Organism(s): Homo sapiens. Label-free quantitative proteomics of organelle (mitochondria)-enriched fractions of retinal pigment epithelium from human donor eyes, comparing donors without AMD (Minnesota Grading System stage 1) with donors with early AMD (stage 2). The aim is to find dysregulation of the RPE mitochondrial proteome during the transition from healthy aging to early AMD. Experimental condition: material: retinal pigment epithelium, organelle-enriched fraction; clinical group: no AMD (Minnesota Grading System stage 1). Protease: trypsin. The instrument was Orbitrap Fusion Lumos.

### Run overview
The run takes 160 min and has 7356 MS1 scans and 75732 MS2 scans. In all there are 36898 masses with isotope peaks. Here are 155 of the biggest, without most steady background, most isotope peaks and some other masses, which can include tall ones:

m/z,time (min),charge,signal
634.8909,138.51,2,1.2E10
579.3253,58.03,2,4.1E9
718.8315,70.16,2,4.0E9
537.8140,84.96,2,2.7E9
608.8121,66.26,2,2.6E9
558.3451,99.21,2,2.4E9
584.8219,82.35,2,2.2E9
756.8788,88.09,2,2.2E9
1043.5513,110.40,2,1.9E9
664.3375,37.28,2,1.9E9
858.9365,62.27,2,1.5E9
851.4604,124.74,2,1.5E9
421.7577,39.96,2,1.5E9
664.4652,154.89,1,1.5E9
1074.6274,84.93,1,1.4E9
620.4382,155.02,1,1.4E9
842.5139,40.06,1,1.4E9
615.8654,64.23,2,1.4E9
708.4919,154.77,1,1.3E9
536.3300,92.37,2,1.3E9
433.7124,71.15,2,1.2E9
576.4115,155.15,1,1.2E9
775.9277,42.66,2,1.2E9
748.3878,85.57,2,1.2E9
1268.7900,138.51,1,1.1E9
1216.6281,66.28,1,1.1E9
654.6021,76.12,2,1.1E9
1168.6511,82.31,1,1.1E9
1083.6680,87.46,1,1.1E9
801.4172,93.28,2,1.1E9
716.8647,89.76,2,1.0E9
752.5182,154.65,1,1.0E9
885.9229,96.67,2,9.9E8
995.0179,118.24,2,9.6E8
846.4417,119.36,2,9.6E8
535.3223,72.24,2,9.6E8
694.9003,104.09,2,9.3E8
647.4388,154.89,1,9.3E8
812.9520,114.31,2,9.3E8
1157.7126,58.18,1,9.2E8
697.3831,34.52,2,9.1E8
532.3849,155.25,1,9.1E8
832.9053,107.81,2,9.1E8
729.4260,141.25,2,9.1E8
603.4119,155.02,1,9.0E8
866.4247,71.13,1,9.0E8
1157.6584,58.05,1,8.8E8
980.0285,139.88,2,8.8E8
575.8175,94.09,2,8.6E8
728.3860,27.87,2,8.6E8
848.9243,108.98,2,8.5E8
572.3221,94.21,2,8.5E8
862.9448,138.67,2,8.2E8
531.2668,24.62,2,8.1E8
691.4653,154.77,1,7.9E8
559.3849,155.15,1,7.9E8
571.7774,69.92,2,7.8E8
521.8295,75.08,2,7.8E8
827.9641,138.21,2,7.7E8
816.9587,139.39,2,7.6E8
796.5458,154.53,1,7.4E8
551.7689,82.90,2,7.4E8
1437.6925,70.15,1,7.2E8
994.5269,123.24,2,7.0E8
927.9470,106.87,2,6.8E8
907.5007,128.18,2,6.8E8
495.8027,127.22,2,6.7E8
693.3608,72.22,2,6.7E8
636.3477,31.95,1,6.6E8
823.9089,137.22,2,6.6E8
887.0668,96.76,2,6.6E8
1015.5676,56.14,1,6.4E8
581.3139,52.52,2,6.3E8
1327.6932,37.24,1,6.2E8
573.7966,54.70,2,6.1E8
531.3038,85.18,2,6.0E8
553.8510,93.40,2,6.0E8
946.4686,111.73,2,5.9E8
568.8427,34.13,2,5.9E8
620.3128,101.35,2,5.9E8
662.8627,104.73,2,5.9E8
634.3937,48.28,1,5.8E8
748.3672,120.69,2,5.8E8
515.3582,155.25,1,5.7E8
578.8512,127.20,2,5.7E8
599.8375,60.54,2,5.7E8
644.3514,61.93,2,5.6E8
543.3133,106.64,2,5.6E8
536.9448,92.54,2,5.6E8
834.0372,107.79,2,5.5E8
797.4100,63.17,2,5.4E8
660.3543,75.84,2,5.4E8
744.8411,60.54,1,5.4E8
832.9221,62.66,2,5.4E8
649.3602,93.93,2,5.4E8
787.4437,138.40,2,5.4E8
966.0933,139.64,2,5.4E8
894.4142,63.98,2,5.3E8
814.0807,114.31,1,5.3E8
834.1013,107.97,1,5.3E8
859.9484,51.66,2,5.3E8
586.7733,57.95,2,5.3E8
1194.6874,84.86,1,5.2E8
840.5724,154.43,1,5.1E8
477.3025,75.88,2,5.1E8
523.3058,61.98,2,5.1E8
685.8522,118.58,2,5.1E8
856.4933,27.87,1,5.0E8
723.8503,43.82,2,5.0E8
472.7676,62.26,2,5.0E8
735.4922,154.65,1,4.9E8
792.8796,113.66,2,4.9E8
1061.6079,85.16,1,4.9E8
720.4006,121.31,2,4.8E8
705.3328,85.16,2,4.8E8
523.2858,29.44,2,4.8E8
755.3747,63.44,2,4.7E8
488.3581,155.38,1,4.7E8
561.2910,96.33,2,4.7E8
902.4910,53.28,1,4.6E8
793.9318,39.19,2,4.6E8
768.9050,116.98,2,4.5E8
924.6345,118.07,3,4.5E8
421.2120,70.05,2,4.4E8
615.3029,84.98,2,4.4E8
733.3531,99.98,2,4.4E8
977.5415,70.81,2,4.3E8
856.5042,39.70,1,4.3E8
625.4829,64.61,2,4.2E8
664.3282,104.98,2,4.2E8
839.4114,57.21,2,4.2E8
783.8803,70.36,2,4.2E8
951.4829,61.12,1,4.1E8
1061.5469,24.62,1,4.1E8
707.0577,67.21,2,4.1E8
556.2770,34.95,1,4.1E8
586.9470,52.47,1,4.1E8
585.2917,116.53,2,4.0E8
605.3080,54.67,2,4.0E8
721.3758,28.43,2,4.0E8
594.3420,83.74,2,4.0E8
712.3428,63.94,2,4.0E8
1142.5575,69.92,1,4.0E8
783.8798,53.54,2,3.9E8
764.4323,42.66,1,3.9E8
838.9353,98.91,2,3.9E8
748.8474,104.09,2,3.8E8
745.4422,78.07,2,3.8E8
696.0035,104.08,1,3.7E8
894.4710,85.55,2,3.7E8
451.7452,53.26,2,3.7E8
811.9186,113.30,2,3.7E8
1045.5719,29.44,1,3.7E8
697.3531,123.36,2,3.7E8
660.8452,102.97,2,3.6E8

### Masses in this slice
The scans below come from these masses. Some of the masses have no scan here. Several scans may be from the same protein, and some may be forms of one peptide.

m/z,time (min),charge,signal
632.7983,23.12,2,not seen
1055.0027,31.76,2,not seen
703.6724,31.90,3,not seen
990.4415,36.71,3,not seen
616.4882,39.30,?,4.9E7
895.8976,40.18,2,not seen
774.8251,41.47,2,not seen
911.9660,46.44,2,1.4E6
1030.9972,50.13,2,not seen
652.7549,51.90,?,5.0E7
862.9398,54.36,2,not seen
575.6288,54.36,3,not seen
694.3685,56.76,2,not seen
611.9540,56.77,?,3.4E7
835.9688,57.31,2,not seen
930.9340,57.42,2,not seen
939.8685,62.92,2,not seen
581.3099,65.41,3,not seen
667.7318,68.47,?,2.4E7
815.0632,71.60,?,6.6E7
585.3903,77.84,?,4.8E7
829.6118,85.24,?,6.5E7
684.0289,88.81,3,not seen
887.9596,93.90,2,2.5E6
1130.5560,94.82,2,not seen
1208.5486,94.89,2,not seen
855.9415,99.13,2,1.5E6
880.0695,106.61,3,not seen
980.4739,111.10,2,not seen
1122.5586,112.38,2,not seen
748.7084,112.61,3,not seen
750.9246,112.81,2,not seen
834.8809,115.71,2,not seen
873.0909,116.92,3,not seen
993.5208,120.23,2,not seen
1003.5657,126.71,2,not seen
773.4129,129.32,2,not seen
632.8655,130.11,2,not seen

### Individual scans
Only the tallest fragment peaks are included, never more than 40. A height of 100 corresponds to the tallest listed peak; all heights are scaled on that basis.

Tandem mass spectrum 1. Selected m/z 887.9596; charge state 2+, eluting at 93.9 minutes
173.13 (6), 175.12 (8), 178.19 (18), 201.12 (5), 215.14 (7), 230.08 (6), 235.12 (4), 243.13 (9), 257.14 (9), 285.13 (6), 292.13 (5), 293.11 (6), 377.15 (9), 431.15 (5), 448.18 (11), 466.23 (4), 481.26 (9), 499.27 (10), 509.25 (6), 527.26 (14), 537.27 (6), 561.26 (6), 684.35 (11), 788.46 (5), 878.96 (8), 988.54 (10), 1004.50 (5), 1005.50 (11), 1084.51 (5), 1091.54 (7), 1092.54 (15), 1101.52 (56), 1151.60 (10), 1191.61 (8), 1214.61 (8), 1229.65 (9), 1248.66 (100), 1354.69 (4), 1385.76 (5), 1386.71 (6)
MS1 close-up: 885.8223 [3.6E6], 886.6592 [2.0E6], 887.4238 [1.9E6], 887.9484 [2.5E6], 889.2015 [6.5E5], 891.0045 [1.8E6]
Fragment ions:
y1 +R 175.12
y8 788.46
y10 +AE 988.54
y11 +Y 1151.60
y12 +P 1248.66
b2 +EL 243.13
b4 +FH 527.26
y13-H2O++ 684.35
b4-H2O 509.25
a2 215.14
a4 499.27
precursor-H2O++ 878.96
internal SL-CO 173.13
internal SL 201.12
internal HP 235.12
internal FH-CO 257.14
internal FH 285.13
Proposed sequence: ELFHPYAESLVSGIGR (0.90)
Protein: Apolipoprotein A-V (APOA5, Q6Q788)
Another precursor seems to contribute: AGYEYVSPEQLAGFDK/2 at m/z 887.42, with b3 292.13, y4 466.23, y9 1004.50, y10 1091.54

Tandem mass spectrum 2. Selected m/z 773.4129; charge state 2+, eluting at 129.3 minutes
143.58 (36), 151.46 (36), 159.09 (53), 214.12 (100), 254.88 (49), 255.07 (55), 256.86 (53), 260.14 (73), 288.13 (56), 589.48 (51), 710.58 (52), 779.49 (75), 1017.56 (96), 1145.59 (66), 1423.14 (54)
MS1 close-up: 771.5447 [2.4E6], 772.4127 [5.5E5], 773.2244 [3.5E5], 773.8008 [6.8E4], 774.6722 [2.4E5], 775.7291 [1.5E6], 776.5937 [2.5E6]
Fragment ions:
y8 1017.56
y10 +GA 1145.59
b2 +TW 288.13
a2 260.14
immonium W 159.09
Proposed sequence: TWLGAPIQFAWQK (0.90)
Protein: WD repeat-containing protein 19 (WDR19, Q8NEZ3)

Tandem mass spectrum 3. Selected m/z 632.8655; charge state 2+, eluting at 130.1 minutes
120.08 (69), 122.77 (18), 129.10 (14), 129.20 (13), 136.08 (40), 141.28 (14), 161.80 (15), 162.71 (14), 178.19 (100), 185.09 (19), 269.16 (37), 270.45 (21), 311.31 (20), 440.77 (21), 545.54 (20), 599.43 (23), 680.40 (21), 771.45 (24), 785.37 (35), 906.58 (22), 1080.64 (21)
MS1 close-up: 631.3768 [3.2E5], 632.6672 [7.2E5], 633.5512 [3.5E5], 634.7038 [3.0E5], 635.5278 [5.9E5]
Fragment ions:
y2 +HL 269.16
y6 680.40
y8 +LL 906.58
y10 +SS 1080.64
b2 +SP 185.09
Proposed sequence: SPSSLLIANLHL (0.85); else anything else (0.15)
Protein: Protein FAM91A1 (FAM91A1, Q658Y4)

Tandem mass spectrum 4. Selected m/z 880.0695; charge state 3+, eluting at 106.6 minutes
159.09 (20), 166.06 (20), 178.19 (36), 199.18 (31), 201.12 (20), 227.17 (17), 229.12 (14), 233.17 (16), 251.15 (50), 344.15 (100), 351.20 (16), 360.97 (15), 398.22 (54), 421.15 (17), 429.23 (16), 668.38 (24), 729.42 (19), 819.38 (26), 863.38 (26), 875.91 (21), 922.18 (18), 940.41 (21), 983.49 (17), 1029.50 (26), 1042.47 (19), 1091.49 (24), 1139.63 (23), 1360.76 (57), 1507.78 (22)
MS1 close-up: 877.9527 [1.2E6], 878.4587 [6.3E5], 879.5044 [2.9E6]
Fragment ions:
y8 819.38
y16++ 875.91
b2 +LD 229.12
b3 +D 344.15
a2 201.12
immonium W 159.09
Proposed sequence: LDDLWEDITHSLHDQGHSHLGDP as its M+1 isotope (0.60); else anything else (0.40)
Protein: Apolipoprotein A-V (APOA5, Q6Q788), if the peptide is right

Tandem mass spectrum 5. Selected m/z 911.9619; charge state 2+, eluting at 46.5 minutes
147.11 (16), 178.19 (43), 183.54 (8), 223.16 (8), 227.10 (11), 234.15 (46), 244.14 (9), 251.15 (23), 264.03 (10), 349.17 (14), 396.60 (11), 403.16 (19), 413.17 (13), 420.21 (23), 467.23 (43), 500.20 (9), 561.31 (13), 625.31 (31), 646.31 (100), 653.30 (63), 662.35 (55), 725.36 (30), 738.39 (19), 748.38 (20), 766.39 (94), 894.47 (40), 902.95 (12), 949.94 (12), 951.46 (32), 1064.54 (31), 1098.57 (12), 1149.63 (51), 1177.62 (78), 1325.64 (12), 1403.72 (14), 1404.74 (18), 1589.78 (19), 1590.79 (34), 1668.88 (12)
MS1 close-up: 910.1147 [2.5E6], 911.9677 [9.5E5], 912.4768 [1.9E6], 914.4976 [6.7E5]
Fragment ions:
y1 +K 147.11
y2 +S 234.15
y3 +D 349.17
y4 +A 420.21
y6 +PE 646.31
y10 1098.57
b2 +SR 244.14
b7 725.36
b9 +PE 951.46
b10 +L 1064.54
b11 +L 1177.62
b13 +PE 1403.72
b15 +AD 1589.78
b9-H2O++ 467.23
a11 1149.63
precursor-H2O++ 902.95
internal PE 227.10
internal PEAD 413.17
internal PEADS 500.20
b15 M+1 1590.79
Proposed sequence: SRPASPEPELLPEADSK (0.99)
Protein: Kinesin-like protein KIF1A (KIF1A, Q12756)

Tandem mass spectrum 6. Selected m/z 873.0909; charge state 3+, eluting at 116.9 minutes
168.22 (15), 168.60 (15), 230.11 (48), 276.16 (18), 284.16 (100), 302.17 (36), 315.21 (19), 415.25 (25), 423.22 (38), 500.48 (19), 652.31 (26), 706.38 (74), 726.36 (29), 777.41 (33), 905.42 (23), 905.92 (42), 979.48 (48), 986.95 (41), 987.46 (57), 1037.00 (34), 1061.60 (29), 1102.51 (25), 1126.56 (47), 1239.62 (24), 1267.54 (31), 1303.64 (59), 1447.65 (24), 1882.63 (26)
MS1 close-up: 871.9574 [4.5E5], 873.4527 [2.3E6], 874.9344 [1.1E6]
Fragment ions:
y2 +EK 276.16
y3 +F 423.22
y6 +PSV 706.38
y7 +A 777.41
y11 1303.64
y11++ 652.31
y16++ 905.42
y17++ +Y 986.95
b3 +TSL 302.17
b4 +L 415.25
b3-H2O 284.16
y16++ M+1 905.92
y17++ M+1 987.46
Proposed sequence: TSLLMVYSQGSFPEHYAPSVFEK (0.90)
Protein: Rho-related GTP-binding protein RhoF (RHOF, Q9HBH0)

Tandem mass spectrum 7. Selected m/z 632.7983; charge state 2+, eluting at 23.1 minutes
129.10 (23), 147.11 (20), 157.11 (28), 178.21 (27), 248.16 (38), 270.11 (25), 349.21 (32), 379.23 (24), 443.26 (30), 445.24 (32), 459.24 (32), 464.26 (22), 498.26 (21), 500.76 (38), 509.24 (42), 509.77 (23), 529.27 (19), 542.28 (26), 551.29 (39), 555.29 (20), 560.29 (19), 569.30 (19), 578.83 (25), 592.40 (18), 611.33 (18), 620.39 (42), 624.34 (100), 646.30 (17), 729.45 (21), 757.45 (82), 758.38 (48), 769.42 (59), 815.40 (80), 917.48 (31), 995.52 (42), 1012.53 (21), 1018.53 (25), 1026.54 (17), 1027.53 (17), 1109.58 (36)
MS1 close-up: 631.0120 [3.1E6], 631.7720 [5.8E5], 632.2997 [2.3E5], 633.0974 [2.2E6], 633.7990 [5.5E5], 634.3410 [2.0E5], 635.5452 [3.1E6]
Fragment ions:
y7 758.38
y8 +G 815.40
y1-H2O 157.11
Proposed sequence: FSSQGPGETAQR (0.60); else anything else (0.40)
Protein: Hormone-sensitive lipase (LIPE, Q05469), if the peptide is right

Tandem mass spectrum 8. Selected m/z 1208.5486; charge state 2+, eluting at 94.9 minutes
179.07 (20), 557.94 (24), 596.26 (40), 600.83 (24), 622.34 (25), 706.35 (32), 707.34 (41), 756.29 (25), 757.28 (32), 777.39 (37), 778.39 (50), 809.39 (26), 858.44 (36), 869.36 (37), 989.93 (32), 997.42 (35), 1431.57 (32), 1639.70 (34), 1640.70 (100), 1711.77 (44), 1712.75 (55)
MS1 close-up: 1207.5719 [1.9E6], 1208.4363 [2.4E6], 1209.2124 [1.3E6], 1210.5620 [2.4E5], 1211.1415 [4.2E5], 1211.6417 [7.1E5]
Fragment ions:
y5 596.26
y6 +C[Carbamidomethyl] 756.29
y7 +L 869.36
y8 +Q 997.42
y13 1639.70
b6 706.35
b7 +A 777.39
Proposed sequence: TPLQHEAPLWMDQLC[Carbamidomethyl]TGC[Carbamidomethyl]MK (0.90)
Protein: 5'-nucleotidase domain-containing protein 2 (NT5DC2, Q9H857)

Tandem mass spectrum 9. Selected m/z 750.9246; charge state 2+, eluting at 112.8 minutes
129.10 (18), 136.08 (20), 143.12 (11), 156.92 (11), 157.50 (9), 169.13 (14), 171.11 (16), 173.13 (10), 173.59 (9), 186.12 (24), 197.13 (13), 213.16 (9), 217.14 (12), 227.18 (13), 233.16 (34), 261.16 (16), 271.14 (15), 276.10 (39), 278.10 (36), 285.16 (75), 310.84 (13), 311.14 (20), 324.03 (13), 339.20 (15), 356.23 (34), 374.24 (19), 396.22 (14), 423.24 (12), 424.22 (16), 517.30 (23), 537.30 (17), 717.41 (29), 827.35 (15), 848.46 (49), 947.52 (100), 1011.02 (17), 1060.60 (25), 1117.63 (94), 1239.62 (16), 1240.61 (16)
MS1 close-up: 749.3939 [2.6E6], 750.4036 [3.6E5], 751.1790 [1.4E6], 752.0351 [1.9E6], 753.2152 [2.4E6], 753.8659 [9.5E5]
Fragment ions:
y4 517.30
y6 +SL 717.41
y7 +M 848.46
y8 +V 947.52
y10 +GI 1117.63
b2 +IG 171.11
b3 +N 285.16
y1-H2O 129.10
b5-NH3 424.22
b6-NH3 537.30
a2 143.12
internal GNV 271.14
Proposed sequence: IGNVGIVMSLEQIK (0.99)
Protein: WD repeat-containing protein 19 (WDR19, Q8NEZ3)

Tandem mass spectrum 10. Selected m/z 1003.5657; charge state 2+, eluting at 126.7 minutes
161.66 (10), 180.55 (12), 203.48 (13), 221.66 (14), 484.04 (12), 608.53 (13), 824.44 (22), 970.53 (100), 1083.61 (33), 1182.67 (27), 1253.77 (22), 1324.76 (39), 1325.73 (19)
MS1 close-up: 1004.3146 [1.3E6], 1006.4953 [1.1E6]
Fragment ions:
y11 970.53
y12 +I 1083.61
y13 +V 1182.67
y15 +AA 1324.76
b9 824.44
Proposed sequence: GDSPVLIAAVIPGSQAAAAGLK (0.60); else anything else (0.40)
Protein: Rhophilin-1 (RHPN1, Q8TCX5), if the peptide is right

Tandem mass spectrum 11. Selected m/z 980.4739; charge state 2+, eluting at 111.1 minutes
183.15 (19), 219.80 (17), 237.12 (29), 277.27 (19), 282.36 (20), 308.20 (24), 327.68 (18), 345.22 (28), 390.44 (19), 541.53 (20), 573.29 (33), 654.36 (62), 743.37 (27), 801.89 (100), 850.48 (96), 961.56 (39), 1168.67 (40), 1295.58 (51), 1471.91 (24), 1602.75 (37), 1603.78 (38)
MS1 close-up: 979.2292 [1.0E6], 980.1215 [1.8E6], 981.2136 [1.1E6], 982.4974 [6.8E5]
Fragment ions:
y4 573.29
y10 1295.58
y13 +PPL 1602.75
y13++ 801.89
internal PPL 308.20
Proposed sequence: EVQPPLPDTFFDHFNR as its M+1 isotope (0.60); else anything else (0.40)
Protein: Phosphatidylcholine:ceramide cholinephosphotransferase 1 (SGMS1, Q86VZ5), if the peptide is right

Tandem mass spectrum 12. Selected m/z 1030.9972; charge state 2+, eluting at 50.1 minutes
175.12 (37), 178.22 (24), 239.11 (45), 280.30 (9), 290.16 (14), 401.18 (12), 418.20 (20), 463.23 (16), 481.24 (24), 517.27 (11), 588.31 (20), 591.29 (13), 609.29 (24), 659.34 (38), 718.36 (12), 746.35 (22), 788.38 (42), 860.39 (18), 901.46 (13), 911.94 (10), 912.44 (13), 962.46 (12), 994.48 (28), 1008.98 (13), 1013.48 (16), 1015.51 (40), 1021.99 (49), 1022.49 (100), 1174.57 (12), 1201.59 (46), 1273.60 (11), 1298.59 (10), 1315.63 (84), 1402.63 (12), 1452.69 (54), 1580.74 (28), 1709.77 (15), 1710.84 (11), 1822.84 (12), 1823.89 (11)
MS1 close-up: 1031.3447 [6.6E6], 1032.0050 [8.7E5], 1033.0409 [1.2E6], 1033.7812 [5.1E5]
Fragment ions:
y1 +R 175.12
y3 +QD 418.20
y4 +V 517.27
y5 +A 588.31
y6 +A 659.34
y7 +E 788.38
y8 +I 901.46
y9 +N 1015.51
y10 +W 1201.59
y11 +N 1315.63
y12 +H 1452.69
y13 +Q 1580.74
y14 +E 1709.77
y15++ +L 911.94
y16++ +T 962.46
b2 +HT 239.11
b4 +LE 481.24
b5 +Q 609.29
b6 +H 746.35
b7 +N 860.39
b10 +WNI 1273.60
b11 +E 1402.63
y3-NH3 401.18
y11-NH3 1298.59
b4-H2O 463.23
b5-H2O 591.29
precursor-H2O++ 1021.99
precursor-NH3++ 1022.49
y15++ M+1 912.44
Proposed sequence: HTLEQHNWNIEAAVQDR (0.99)
Protein: FAS-associated factor 2 (FAF2, Q96CS3)

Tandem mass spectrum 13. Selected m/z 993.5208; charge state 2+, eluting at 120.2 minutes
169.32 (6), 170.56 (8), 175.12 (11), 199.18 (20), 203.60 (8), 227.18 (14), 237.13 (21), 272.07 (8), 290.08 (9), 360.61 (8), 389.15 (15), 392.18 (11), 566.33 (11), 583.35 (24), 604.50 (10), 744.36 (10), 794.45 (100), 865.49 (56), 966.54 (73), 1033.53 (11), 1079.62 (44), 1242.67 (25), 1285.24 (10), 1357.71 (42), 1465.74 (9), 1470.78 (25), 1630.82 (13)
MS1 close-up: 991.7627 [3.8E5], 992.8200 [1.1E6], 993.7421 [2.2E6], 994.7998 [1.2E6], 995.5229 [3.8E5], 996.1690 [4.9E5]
Fragment ions:
y1 +R 175.12
y5 583.35
y7 +PN 794.45
y8 +A 865.49
y9 +T 966.54
y10 +L 1079.62
y11 +Y 1242.67
y12 +D 1357.71
y13 +L 1470.78
y14 +C[Carbamidomethyl] 1630.82
b2 +LL 227.18
b6 744.36
y5-NH3 566.33
a2 199.18
internal EC[Carbamidomethyl]-H2O 272.07
internal EC[Carbamidomethyl] 290.08
internal C[Carbamidomethyl]LD 389.15
internal LDY 392.18
Proposed sequence: LLEC[Carbamidomethyl]LDYLTAPNPPTIR (0.99)
Protein: E3 ubiquitin-protein ligase Midline-1 (MID1, O15344)

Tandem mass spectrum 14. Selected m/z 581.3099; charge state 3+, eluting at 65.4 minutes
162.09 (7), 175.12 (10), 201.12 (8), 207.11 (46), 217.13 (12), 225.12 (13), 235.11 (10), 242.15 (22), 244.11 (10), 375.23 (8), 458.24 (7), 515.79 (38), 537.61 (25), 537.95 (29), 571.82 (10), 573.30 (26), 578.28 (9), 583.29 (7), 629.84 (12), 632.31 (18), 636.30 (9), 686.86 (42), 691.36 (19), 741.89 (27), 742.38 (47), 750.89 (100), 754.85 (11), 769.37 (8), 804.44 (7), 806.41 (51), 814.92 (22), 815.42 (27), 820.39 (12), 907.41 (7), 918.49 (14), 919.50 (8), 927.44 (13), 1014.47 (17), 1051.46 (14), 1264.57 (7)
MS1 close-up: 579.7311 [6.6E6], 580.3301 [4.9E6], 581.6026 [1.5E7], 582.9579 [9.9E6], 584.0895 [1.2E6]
Fragment ions:
y1 +R 175.12
y3 +LS 375.23
y8++ 515.79
y9++ +D 573.30
y10++ +L 629.84
y11++ +N 686.86
y12++ +Q 750.89
y13++ +Q 814.92
b2 +IQ 242.15
y12-H2O++ 741.89
y12-NH3++ 742.38
y13-NH3++ 806.41
b2-NH3 225.12
internal LS 201.12
y13++ M+1 815.42
Proposed sequence: IQQNLDQLREELSR (0.99)
Protein: Apolipoprotein A-V (APOA5, Q6Q788)

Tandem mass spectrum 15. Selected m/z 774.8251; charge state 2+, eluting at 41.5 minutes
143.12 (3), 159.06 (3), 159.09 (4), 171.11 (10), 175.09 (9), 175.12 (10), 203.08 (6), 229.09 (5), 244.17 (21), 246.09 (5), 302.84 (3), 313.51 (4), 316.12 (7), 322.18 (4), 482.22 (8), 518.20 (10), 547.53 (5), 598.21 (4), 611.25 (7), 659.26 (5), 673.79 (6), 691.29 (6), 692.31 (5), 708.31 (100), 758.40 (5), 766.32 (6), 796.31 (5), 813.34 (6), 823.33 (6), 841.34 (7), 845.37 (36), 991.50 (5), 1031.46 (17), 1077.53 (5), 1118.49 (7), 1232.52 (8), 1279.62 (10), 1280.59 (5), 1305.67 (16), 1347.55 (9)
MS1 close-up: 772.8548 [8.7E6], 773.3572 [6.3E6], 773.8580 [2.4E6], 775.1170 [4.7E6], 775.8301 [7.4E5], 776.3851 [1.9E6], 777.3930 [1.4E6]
Fragment ions:
y1 +R 175.12
y2 +F 322.18
y3 +C[Carbamidomethyl] 482.22
y4 +E 611.25
y5 +P 708.31
y6 +H 845.37
y7 +W 1031.46
y8 +S 1118.49
y9 +N 1232.52
y10++ +N 673.79
b2 +AM 203.08
b5 +NNS 518.20
b7 +WH 841.34
y5-NH3 691.29
b7-H2O 823.33
a2 175.09
a7 813.34
precursor-NH3++ 766.32
internal NN 229.09
internal MN 246.09
internal NNS 316.12
immonium W 159.09
Proposed sequence: AMNNSWHPEC[Carbamidomethyl]FR (0.99)
Protein: LIM and senescent cell antigen-like-containing domain protein 1 (LIMS1, P48059) (or a close relative)

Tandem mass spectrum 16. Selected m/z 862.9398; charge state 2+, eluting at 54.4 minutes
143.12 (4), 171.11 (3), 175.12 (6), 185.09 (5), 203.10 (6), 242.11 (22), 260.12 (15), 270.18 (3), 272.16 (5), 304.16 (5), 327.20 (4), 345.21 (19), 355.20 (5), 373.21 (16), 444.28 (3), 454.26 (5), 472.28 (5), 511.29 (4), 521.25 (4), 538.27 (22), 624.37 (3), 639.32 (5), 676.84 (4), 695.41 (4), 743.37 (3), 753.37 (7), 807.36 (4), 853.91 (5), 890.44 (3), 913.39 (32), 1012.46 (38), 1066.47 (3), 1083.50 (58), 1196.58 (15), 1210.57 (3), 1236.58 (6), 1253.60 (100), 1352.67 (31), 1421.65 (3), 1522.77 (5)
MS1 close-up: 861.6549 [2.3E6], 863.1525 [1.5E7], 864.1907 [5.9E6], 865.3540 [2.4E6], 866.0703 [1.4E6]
Fragment ions:
y1 +R 175.12
y2 +E 304.16
y4 +PH 538.27
y5 +T 639.32
y6 +N 753.37
y7 +C[Carbamidomethyl] 913.39
y8 +V 1012.46
y9 +A 1083.50
y10 +L 1196.58
y11 +G 1253.60
y12 +V 1352.67
y12++ 676.84
y14 +GL 1522.77
b2 +TT 203.10
b3 +G 260.12
b4 +L 373.21
b5 +V 472.28
y4-NH3 521.25
y9-NH3 1066.47
y11-NH3 1236.58
b2-H2O 185.09
b3-H2O 242.11
b4-H2O 355.20
b5-H2O 454.26
b6-H2O 511.29
b7-H2O 624.37
b8-H2O 695.41
a4 345.21
a5 444.28
internal GL-CO 143.12
internal GL 171.11
internal GLV 270.18
internal TGL 272.16
internal GLVG 327.20
Proposed sequence: TTGLVGLAVC[Carbamidomethyl]NTPHER (0.99)
Protein: NADH dehydrogenase [ubiquinone] 1 alpha subcomplex subunit 5 (NDUFA5, Q16718)

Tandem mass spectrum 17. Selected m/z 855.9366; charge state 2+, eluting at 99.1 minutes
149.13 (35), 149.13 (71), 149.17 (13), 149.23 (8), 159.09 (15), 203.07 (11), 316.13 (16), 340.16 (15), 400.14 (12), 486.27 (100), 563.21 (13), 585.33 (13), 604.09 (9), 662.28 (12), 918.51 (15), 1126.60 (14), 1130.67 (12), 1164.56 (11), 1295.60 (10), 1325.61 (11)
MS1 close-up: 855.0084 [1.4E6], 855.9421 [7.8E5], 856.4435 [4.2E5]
Fragment ions:
y4 486.27
y5 +V 585.33
y8 +SFV 918.51
y10 +VI 1130.67
b2 +SD 203.07
b4-H2O 400.14
b5-H2O 563.21
b6-H2O 662.28
internal PNQ 340.16
Proposed sequence: SDQSYVISFVVPNQK (0.90)
Protein: Long-chain-fatty-acid--CoA ligase 4 (ACSL4, O60488)

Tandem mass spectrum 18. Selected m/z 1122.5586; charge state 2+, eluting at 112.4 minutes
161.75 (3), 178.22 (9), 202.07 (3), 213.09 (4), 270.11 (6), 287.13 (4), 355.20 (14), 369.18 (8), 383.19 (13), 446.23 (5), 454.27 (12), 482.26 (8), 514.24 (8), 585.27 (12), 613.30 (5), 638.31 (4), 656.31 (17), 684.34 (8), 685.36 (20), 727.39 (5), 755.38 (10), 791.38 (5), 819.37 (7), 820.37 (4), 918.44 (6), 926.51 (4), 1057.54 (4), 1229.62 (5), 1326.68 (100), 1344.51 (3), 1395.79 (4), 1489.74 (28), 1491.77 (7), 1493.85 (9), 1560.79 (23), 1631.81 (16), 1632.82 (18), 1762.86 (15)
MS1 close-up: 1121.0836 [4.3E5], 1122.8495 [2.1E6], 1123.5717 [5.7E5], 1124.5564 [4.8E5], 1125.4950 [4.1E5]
Fragment ions:
y4 446.23
y7 +PAA 685.36
y9 +LQ 926.51
y10 +M 1057.54
y12 +AT 1229.62
y13 +P 1326.68
y14 +Y 1489.74
y15 +A 1560.79
y16 +A 1631.81
y17 +M 1762.86
b4 369.18
b5 +I 482.26
b6 +M 613.30
b7 +A 684.34
b8 +A 755.38
b9 +Y 918.44
a5 454.27
internal PD 213.09
internal PDG 270.11
internal PDGI 383.19
internal PDGIM 514.24
internal PDGIMA 585.27
y16 M+1 1632.82
Proposed sequence: VPDGIMAAYPATMLQPAASPSR (0.99)
Protein: Hormone-sensitive lipase (LIPE, Q05469)

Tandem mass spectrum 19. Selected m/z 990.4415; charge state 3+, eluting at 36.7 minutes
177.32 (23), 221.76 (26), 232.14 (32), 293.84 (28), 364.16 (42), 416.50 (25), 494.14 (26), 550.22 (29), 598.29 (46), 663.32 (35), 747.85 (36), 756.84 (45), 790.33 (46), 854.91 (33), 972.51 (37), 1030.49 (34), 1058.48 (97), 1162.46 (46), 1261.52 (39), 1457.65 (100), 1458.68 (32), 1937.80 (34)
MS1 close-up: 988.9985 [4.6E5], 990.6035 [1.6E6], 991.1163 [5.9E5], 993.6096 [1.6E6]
Fragment ions:
y2 +GR 232.14
y8 790.33
y11 +QEN[Deamidated] 1162.46
y12 +V 1261.52
y14 +PV 1457.65
b9 1058.48
b10++ +H 598.29
b13++ +STE 756.84
b15++ +PV 854.91
b13-H2O++ 747.85
a9 1030.49
Proposed sequence: FPDREENAVHSTEPVVQEN[Deamidated]GDEAGEGR (0.90)
Protein: Vigilin (HDLBP, Q00341)

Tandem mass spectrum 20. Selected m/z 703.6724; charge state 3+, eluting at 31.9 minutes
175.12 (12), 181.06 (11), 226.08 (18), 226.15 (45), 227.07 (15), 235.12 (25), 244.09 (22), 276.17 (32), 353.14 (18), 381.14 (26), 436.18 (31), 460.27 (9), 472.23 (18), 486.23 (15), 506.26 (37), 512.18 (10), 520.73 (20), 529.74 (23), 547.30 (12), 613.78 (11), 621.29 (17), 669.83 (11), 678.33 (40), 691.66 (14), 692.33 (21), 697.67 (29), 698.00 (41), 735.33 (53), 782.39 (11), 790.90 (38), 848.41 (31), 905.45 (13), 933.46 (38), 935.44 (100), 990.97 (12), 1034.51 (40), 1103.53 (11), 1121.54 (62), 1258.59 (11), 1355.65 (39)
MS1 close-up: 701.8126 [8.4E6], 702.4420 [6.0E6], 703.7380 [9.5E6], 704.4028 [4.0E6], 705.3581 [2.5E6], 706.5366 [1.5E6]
Fragment ions:
y1 +R 175.12
y2 +T 276.17
y4 +TE 506.26
y5 +D 621.29
y6 +N 735.33
y7 +L 848.41
y8 +S 935.44
y9 +V 1034.51
y10 +S 1121.54
y11 +H 1258.59
y12 +P 1355.65
y12++ 678.33
y14++ +PK 790.90
y17++ +GPM 933.46
y18++ +D 990.97
b2 +QD 244.09
y10-H2O 1103.53
y14-NH3++ 782.39
b2-H2O 226.08
b2-NH3 227.07
b4-NH3 381.14
b5-NH3 512.18
b9-NH3++ 486.23
b10-NH3++ 529.74
precursor-H2O+++ 697.67
precursor-NH3+++ 698.00
internal PK 226.15
internal PH 235.12
internal PKPH 460.27
internal PKPHS 547.30
Proposed sequence: QDGPMPKPHSVSLNDTETR (0.99)
Protein: Vesicle-associated membrane protein-associated protein A (VAPA, Q9P0L0)

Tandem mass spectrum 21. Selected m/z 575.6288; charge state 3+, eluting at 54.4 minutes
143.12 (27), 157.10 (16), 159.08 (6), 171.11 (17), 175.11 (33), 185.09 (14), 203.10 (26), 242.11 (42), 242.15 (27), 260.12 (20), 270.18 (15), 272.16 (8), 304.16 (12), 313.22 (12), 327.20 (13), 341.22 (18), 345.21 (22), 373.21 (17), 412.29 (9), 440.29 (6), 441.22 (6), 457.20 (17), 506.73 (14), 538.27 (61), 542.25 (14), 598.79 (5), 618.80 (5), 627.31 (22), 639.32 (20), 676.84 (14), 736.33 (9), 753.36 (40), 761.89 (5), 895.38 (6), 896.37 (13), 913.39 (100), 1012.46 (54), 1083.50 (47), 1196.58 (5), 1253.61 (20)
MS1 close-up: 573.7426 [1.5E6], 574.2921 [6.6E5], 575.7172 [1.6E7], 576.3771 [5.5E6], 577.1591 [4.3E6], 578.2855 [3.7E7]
Same neutral mass as scan 16, in a different charge state and at about the same time. Recurring here: scan 16's y5, y6, y7, y8, y9, y10, y11 and y12++.
Fragment ions:
y2 +ER 304.16
y3 +H 441.22
y4 +P 538.27
y5 +T 639.32
y6 +N 753.36
y7 +C[Carbamidomethyl] 913.39
y7++ 457.20
y8 +V 1012.46
y8++ 506.73
y9 +A 1083.50
y9++ 542.25
y10 +L 1196.58
y10++ 598.79
y11 +G 1253.61
y11++ 627.31
y12++ +V 676.84
y14++ +GL 761.89
b2 +TT 203.10
b3 +G 260.12
b4 +L 373.21
y6-NH3 736.33
y7-H2O 895.38
y7-NH3 896.37
y11-NH3++ 618.80
b2-H2O 185.09
b3-H2O 242.11
a2 175.11
a4 345.21
internal GL-CO 143.12
internal VG 157.10
internal TG 159.08
internal GL 171.11
internal GLA 242.15
internal GLV 270.18
internal TGL 272.16
internal GLVG 327.20
internal VGLA 341.22
Proposed sequence: TTGLVGLAVC[Carbamidomethyl]NTPHER (0.99)
Protein: NADH dehydrogenase [ubiquinone] 1 alpha subcomplex subunit 5 (NDUFA5, Q16718)

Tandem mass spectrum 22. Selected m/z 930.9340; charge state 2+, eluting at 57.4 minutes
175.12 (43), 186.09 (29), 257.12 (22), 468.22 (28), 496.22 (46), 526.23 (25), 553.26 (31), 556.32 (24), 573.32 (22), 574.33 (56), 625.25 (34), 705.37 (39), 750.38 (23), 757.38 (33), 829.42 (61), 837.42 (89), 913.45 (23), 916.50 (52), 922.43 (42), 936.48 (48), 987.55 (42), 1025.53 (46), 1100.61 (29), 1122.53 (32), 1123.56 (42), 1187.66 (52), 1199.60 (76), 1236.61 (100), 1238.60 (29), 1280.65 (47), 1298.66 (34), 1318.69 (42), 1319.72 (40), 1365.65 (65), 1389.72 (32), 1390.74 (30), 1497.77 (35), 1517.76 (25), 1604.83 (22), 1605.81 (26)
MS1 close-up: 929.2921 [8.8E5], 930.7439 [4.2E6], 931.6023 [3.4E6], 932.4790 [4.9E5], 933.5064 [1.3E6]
Fragment ions:
y1 +R 175.12
y6 750.38
y7 +S 837.42
y8 +V 936.48
y10 +NW 1236.61
y11 +E 1365.65
b5 496.22
b6 +E 625.25
a5 468.22
Proposed sequence: GSVDHENWVSNYNALR (0.90)
Protein: Soluble calcium-activated nucleotidase 1 (CANT1, Q8WVQ1)

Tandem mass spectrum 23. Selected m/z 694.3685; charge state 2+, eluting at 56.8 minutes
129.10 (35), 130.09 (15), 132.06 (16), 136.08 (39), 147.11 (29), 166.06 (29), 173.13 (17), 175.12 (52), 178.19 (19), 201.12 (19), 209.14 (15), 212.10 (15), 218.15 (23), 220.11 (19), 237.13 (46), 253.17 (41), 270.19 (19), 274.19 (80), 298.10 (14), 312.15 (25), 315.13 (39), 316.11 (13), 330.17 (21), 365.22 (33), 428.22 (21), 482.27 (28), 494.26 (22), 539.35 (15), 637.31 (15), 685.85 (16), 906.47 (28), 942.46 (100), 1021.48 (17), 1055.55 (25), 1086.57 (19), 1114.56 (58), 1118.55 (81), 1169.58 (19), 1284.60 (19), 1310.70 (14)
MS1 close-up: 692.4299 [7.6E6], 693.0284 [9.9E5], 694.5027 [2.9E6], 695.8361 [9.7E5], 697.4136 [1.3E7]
Fragment ions:
y1 +R 175.12
y2 +V 274.19
y7 906.47
y8 +D 1021.48
y9 +P 1118.55
b2 +IR 270.19
b4 +PD 482.27
b9 1114.56
b2-NH3 253.17
precursor-NH3++ 685.85
Proposed sequence: IRPDNELFEVR (0.99)
Protein: Golgin subfamily A member 1 (GOLGA1, Q92805)

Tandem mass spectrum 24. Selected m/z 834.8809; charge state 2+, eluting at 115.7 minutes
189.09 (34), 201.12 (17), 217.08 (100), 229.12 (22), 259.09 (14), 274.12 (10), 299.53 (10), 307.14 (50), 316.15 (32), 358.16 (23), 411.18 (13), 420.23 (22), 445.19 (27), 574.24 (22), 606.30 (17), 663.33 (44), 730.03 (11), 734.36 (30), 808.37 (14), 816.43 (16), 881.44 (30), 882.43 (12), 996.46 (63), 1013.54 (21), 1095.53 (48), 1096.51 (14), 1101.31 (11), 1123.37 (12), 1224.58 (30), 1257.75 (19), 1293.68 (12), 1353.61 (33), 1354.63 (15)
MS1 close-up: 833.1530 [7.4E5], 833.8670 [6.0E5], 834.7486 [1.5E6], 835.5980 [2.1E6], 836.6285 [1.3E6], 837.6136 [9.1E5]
Fragment ions:
y2 +C[Carbamidomethyl]K 307.14
y3 +L 420.23
y4 +W 606.30
y5 +G 663.33
y6 +A 734.36
y7 +F 881.44
y8 +D 996.46
y9 +V 1095.53
y10 +E 1224.58
y11 +E 1353.61
b2 +SE 217.08
b3 +V 316.15
b4 +E 445.19
b5 +E 574.24
a2 189.09
internal EV-CO 201.12
internal EV 229.12
internal EE 259.09
internal LC[Carbamidomethyl] 274.12
internal EVE 358.16
Proposed sequence: SEVEEVDFAGWLC[Carbamidomethyl]K (0.99)
Protein: Dual specificity mitogen-activated protein kinase kinase 2 (MAP2K2, P36507)

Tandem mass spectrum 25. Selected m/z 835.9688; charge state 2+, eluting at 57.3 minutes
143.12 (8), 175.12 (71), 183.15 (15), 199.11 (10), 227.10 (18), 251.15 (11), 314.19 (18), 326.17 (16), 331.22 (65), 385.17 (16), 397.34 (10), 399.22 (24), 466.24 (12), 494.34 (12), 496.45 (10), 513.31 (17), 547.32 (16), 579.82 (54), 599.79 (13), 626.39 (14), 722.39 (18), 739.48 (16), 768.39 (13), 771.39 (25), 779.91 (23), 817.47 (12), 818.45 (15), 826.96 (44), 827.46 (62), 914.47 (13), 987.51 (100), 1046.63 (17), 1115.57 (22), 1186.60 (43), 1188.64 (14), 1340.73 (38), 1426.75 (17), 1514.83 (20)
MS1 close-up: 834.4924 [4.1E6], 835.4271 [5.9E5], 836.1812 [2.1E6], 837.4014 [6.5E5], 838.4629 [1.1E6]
Fragment ions:
y1 +R 175.12
y2 +R 331.22
y9++ 579.82
y12++ +LGD 722.39
b5 513.31
b6 +L 626.39
b7 +I 739.48
b12 1340.73
y2-NH3 314.19
y6-NH3 768.39
y7-H2O 914.47
y12-NH3 1426.75
precursor-H2O++ 826.96
precursor-NH3++ 827.46
internal LGDL 399.22
Proposed sequence: KVLGDLIFNQPDRR (0.90)
Protein: Dephospho-CoA kinase domain-containing protein (DCAKD, Q8WVC6)

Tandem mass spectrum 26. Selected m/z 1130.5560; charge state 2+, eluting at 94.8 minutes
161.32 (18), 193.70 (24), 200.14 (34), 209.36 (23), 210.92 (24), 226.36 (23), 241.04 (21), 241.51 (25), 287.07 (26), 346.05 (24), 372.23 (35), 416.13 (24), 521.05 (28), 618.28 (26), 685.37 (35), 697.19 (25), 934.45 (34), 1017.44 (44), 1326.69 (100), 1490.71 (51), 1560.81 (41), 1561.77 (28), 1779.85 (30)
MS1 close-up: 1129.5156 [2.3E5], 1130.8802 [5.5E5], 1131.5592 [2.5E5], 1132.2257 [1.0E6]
Relative to scan 18, this peptide measures about 15.99 Da heavier. Shared peaks include scan 18's y7, y13 and y15. Shifted by that mass: scan 18's b9 to 934.45.
Fragment ions:
y7 685.37
y13 1326.69
y15 +AY 1560.81
b9 934.45
Proposed sequence: VPDGIM[Oxidation]AAYPATMLQPAASPSR (0.60); else anything else (0.40)
Protein: Hormone-sensitive lipase (LIPE, Q05469), if the peptide is right

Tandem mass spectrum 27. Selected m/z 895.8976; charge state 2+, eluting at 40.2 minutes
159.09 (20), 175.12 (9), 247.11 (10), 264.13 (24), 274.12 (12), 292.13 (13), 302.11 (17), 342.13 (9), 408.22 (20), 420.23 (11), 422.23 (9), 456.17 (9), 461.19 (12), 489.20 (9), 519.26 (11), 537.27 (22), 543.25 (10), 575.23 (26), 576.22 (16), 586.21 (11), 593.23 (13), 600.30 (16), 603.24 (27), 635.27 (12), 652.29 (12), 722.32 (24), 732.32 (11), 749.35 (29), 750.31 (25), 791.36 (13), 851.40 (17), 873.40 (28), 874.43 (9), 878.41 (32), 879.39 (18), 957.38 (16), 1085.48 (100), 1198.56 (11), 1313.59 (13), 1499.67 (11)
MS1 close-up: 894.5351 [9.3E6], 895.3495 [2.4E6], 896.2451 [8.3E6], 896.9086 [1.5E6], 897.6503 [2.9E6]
Fragment ions:
y4 600.30
y7 +GTD 873.40
y9 +PD 1085.48
y9++ 543.25
y10 +I 1198.56
y11 +D 1313.59
y12 +W 1499.67
b2 +QY 292.13
b4 +WD 593.23
b2-H2O 274.12
b3-NH3 461.19
b4-H2O 575.23
a2 264.13
internal WD 302.11
immonium W 159.09
Proposed sequence: QYWDIPDGTDC[Carbamidomethyl]HRK (0.90)
Protein: NADH dehydrogenase [ubiquinone] 1 alpha subcomplex subunit 11 (NDUFA11, Q86Y39)

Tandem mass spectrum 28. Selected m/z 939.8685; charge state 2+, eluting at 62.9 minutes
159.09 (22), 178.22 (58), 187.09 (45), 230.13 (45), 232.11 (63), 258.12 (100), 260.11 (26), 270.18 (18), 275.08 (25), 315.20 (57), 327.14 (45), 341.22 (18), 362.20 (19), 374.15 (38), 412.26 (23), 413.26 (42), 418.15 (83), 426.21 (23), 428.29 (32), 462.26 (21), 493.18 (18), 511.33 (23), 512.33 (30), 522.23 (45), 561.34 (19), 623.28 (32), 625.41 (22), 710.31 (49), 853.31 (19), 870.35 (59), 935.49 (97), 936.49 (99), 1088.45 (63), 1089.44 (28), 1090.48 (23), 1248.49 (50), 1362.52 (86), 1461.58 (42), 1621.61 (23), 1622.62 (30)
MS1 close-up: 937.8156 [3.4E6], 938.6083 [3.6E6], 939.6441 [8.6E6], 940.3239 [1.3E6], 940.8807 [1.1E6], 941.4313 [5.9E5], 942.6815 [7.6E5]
Fragment ions:
y3 +NTK 362.20
y4 +C[Carbamidomethyl] 522.23
y5 +T 623.28
y6 +S 710.31
y7 +C[Carbamidomethyl] 870.35
y9 +FA 1088.45
y10 +C[Carbamidomethyl] 1248.49
y11 +N 1362.52
y12 +V 1461.58
y13 +C[Carbamidomethyl] 1621.61
b2 +AW 258.12
b3 +C[Carbamidomethyl] 418.15
y7-NH3 853.31
a2 230.13
internal C[Carbamidomethyl]V-CO 232.11
internal C[Carbamidomethyl]V 260.11
internal NC[Carbamidomethyl] 275.08
internal C[Carbamidomethyl]VN 374.15
internal NC[Carbamidomethyl]FA 493.18
immonium W 159.09
y13 M+1 1622.62
Proposed sequence: AWC[Carbamidomethyl]VNC[Carbamidomethyl]FAC[Carbamidomethyl]STC[Carbamidomethyl]NTK (0.99)
Protein: LIM and senescent cell antigen-like-containing domain protein 1 (LIMS1, P48059)

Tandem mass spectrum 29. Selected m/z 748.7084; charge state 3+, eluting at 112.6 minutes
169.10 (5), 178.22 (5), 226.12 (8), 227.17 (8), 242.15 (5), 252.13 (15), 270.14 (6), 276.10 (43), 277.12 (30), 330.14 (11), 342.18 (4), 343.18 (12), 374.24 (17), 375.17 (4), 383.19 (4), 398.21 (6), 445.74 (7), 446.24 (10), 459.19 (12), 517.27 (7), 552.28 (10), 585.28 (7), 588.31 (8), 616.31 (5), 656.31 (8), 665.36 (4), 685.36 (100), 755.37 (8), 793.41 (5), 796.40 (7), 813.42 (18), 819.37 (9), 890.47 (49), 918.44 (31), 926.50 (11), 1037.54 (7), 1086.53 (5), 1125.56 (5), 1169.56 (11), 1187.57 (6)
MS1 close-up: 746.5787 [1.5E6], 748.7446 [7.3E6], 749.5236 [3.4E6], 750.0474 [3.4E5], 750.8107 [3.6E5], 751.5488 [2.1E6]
The same neutral mass as scan 18, at another charge and at about the same time. Shared peaks include that scan's b8, b9, y4, y7 and y9.
Fragment ions:
y4 446.24
y5 +A 517.27
y6 +A 588.31
y7 +P 685.36
y7++ 343.18
y8 +Q 813.42
y9 +L 926.50
b8 755.37
b9 +Y 918.44
b11 +PA 1086.53
b12 +T 1187.57
y3-NH3 342.18
y8-NH3 796.40
y8-H2O++ 398.21
b12-H2O 1169.56
internal PA 169.10
internal QP 226.12
internal LQ 242.15
internal PAT-H2O 252.13
internal PAT 270.14
internal PDGI 383.19
Proposed sequence: VPDGIMAAYPATMLQPAASPSR (0.90)
Protein: Hormone-sensitive lipase (LIPE, Q05469)

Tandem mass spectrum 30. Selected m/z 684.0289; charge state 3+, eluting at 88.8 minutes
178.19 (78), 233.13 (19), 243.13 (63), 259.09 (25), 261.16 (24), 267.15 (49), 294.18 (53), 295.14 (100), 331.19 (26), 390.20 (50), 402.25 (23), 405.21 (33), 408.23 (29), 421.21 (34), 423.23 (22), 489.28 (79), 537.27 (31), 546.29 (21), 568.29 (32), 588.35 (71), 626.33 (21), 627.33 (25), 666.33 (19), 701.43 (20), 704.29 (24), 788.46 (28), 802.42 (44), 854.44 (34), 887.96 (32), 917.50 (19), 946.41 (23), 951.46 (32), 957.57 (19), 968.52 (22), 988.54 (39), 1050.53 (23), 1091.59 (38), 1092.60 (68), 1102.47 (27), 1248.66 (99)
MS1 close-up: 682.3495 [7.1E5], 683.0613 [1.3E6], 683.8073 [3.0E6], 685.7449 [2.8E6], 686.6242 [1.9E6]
Compared with scan 1, this peptide measures about 275.16 Da heavier. Recurring here: scan 1's y8, y10 and y12. Shifted by that mass: that scan's b4 to 802.42 (b6 here).
Fragment ions:
y4 402.25
y5 +S 489.28
y6 +V 588.35
y7 +L 701.43
y8 +S 788.46
y9 +E 917.50
y10 +A 988.54
y12 +PY 1248.66
y16++ 887.96
b3 +FKE 405.21
b6 +LFH 802.42
Proposed sequence: FKELFHPYAESLVSGIGR (0.99)
Protein: Apolipoprotein A-V (APOA5, Q6Q788)

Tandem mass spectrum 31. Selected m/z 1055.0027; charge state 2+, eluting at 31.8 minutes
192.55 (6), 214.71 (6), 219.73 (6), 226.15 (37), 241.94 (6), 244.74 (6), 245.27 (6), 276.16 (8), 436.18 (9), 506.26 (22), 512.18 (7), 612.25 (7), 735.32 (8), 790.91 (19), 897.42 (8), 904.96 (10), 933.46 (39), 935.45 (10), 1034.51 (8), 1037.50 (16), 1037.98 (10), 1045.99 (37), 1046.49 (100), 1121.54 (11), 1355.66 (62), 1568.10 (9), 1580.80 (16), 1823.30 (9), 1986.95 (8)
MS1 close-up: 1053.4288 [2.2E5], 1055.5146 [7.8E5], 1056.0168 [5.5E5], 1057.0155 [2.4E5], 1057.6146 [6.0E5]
Same neutral mass as scan 20, at another charge and at about the same time. The peaks in common include scan 20's y4, y9, y10, y12, y14++ and y17++.
Fragment ions:
y4 506.26
y9 1034.51
y10 +S 1121.54
y12 +PH 1355.66
y14 +PK 1580.80
y14++ 790.91
y17++ +GPM 933.46
b5-NH3 512.18
precursor-NH3++ 1046.49
internal PK 226.15
Proposed sequence: QDGPMPKPHSVSLNDTETR (0.99)
Protein: Vesicle-associated membrane protein-associated protein A (VAPA, Q9P0L0)

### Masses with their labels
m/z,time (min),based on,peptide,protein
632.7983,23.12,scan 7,FSSQGPGETAQR (uncertain),"LIPE, if the peptide is right"
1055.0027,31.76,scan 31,QDGPMPKPHSVSLNDTETR,VAPA
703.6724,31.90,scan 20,QDGPMPKPHSVSLNDTETR,VAPA
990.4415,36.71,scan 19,FPDREENAVHSTEPVVQEN[Deamidated]GDEAGEGR,HDLBP
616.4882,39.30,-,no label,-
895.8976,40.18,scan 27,QYWDIPDGTDC[Carbamidomethyl]HRK,NDUFA11
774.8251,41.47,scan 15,AMNNSWHPEC[Carbamidomethyl]FR,LIMS1 (or a close relative)
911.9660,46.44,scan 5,SRPASPEPELLPEADSK,KIF1A
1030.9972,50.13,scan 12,HTLEQHNWNIEAAVQDR,FAF2
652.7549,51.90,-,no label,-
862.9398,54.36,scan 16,TTGLVGLAVC[Carbamidomethyl]NTPHER,NDUFA5
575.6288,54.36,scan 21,TTGLVGLAVC[Carbamidomethyl]NTPHER,NDUFA5
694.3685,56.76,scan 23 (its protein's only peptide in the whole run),IRPDNELFEVR,GOLGA1 (rests on one peptide)
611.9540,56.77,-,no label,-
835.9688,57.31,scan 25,KVLGDLIFNQPDRR,DCAKD
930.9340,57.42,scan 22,GSVDHENWVSNYNALR,CANT1
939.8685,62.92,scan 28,AWC[Carbamidomethyl]VNC[Carbamidomethyl]FAC[Carbamidomethyl]STC[Carbamidomethyl]NTK,LIMS1
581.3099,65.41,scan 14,IQQNLDQLREELSR,APOA5
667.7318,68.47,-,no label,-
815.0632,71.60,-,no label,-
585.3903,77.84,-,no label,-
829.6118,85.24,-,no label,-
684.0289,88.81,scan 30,FKELFHPYAESLVSGIGR,APOA5
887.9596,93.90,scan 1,ELFHPYAESLVSGIGR,APOA5
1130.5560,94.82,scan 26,VPDGIM[Oxidation]AAYPATMLQPAASPSR (uncertain),"LIPE, if the peptide is right"
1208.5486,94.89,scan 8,TPLQHEAPLWMDQLC[Carbamidomethyl]TGC[Carbamidomethyl]MK,NT5DC2
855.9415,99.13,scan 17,SDQSYVISFVVPNQK,ACSL4
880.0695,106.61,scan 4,LDDLWEDITHSLHDQGHSHLGDP as its M+1 isotope (uncertain),"APOA5, if the peptide is right"
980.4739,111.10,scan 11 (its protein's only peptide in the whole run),EVQPPLPDTFFDHFNR as its M+1 isotope (uncertain),"SGMS1, if the peptide is right (rests on one peptide)"
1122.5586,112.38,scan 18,VPDGIMAAYPATMLQPAASPSR,LIPE
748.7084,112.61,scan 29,VPDGIMAAYPATMLQPAASPSR,LIPE
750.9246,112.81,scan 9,IGNVGIVMSLEQIK,WDR19
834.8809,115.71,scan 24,SEVEEVDFAGWLC[Carbamidomethyl]K,MAP2K2
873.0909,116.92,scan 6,TSLLMVYSQGSFPEHYAPSVFEK,RHOF
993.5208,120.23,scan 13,LLEC[Carbamidomethyl]LDYLTAPNPPTIR,MID1
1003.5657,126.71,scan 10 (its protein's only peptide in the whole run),GDSPVLIAAVIPGSQAAAAGLK (uncertain),"RHPN1, if the peptide is right (rests on one peptide)"
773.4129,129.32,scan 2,TWLGAPIQFAWQK,WDR19
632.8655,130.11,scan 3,SPSSLLIANLHL,FAM91A1

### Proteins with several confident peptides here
- Scans 1, 14 and 30: 3 peptides of Apolipoprotein A-V (APOA5, Q6Q788). These scans cover residues 187-204 and 246-259 of its 366 residues. Scan 4 may belong here too.
- Scans 2 and 9: 2 peptides of WD repeat-containing protein 19 (WDR19, Q8NEZ3). These scans cover residues 11-23 and 701-714 of its 1342 residues.
- Scans 15 and 28: 2 peptides of LIM and senescent cell antigen-like-containing domain protein 1 (LIMS1, P48059). These scans cover residues 85-96 and 270-284 of its 325 residues. 1 of the peptides could also come from a close relative.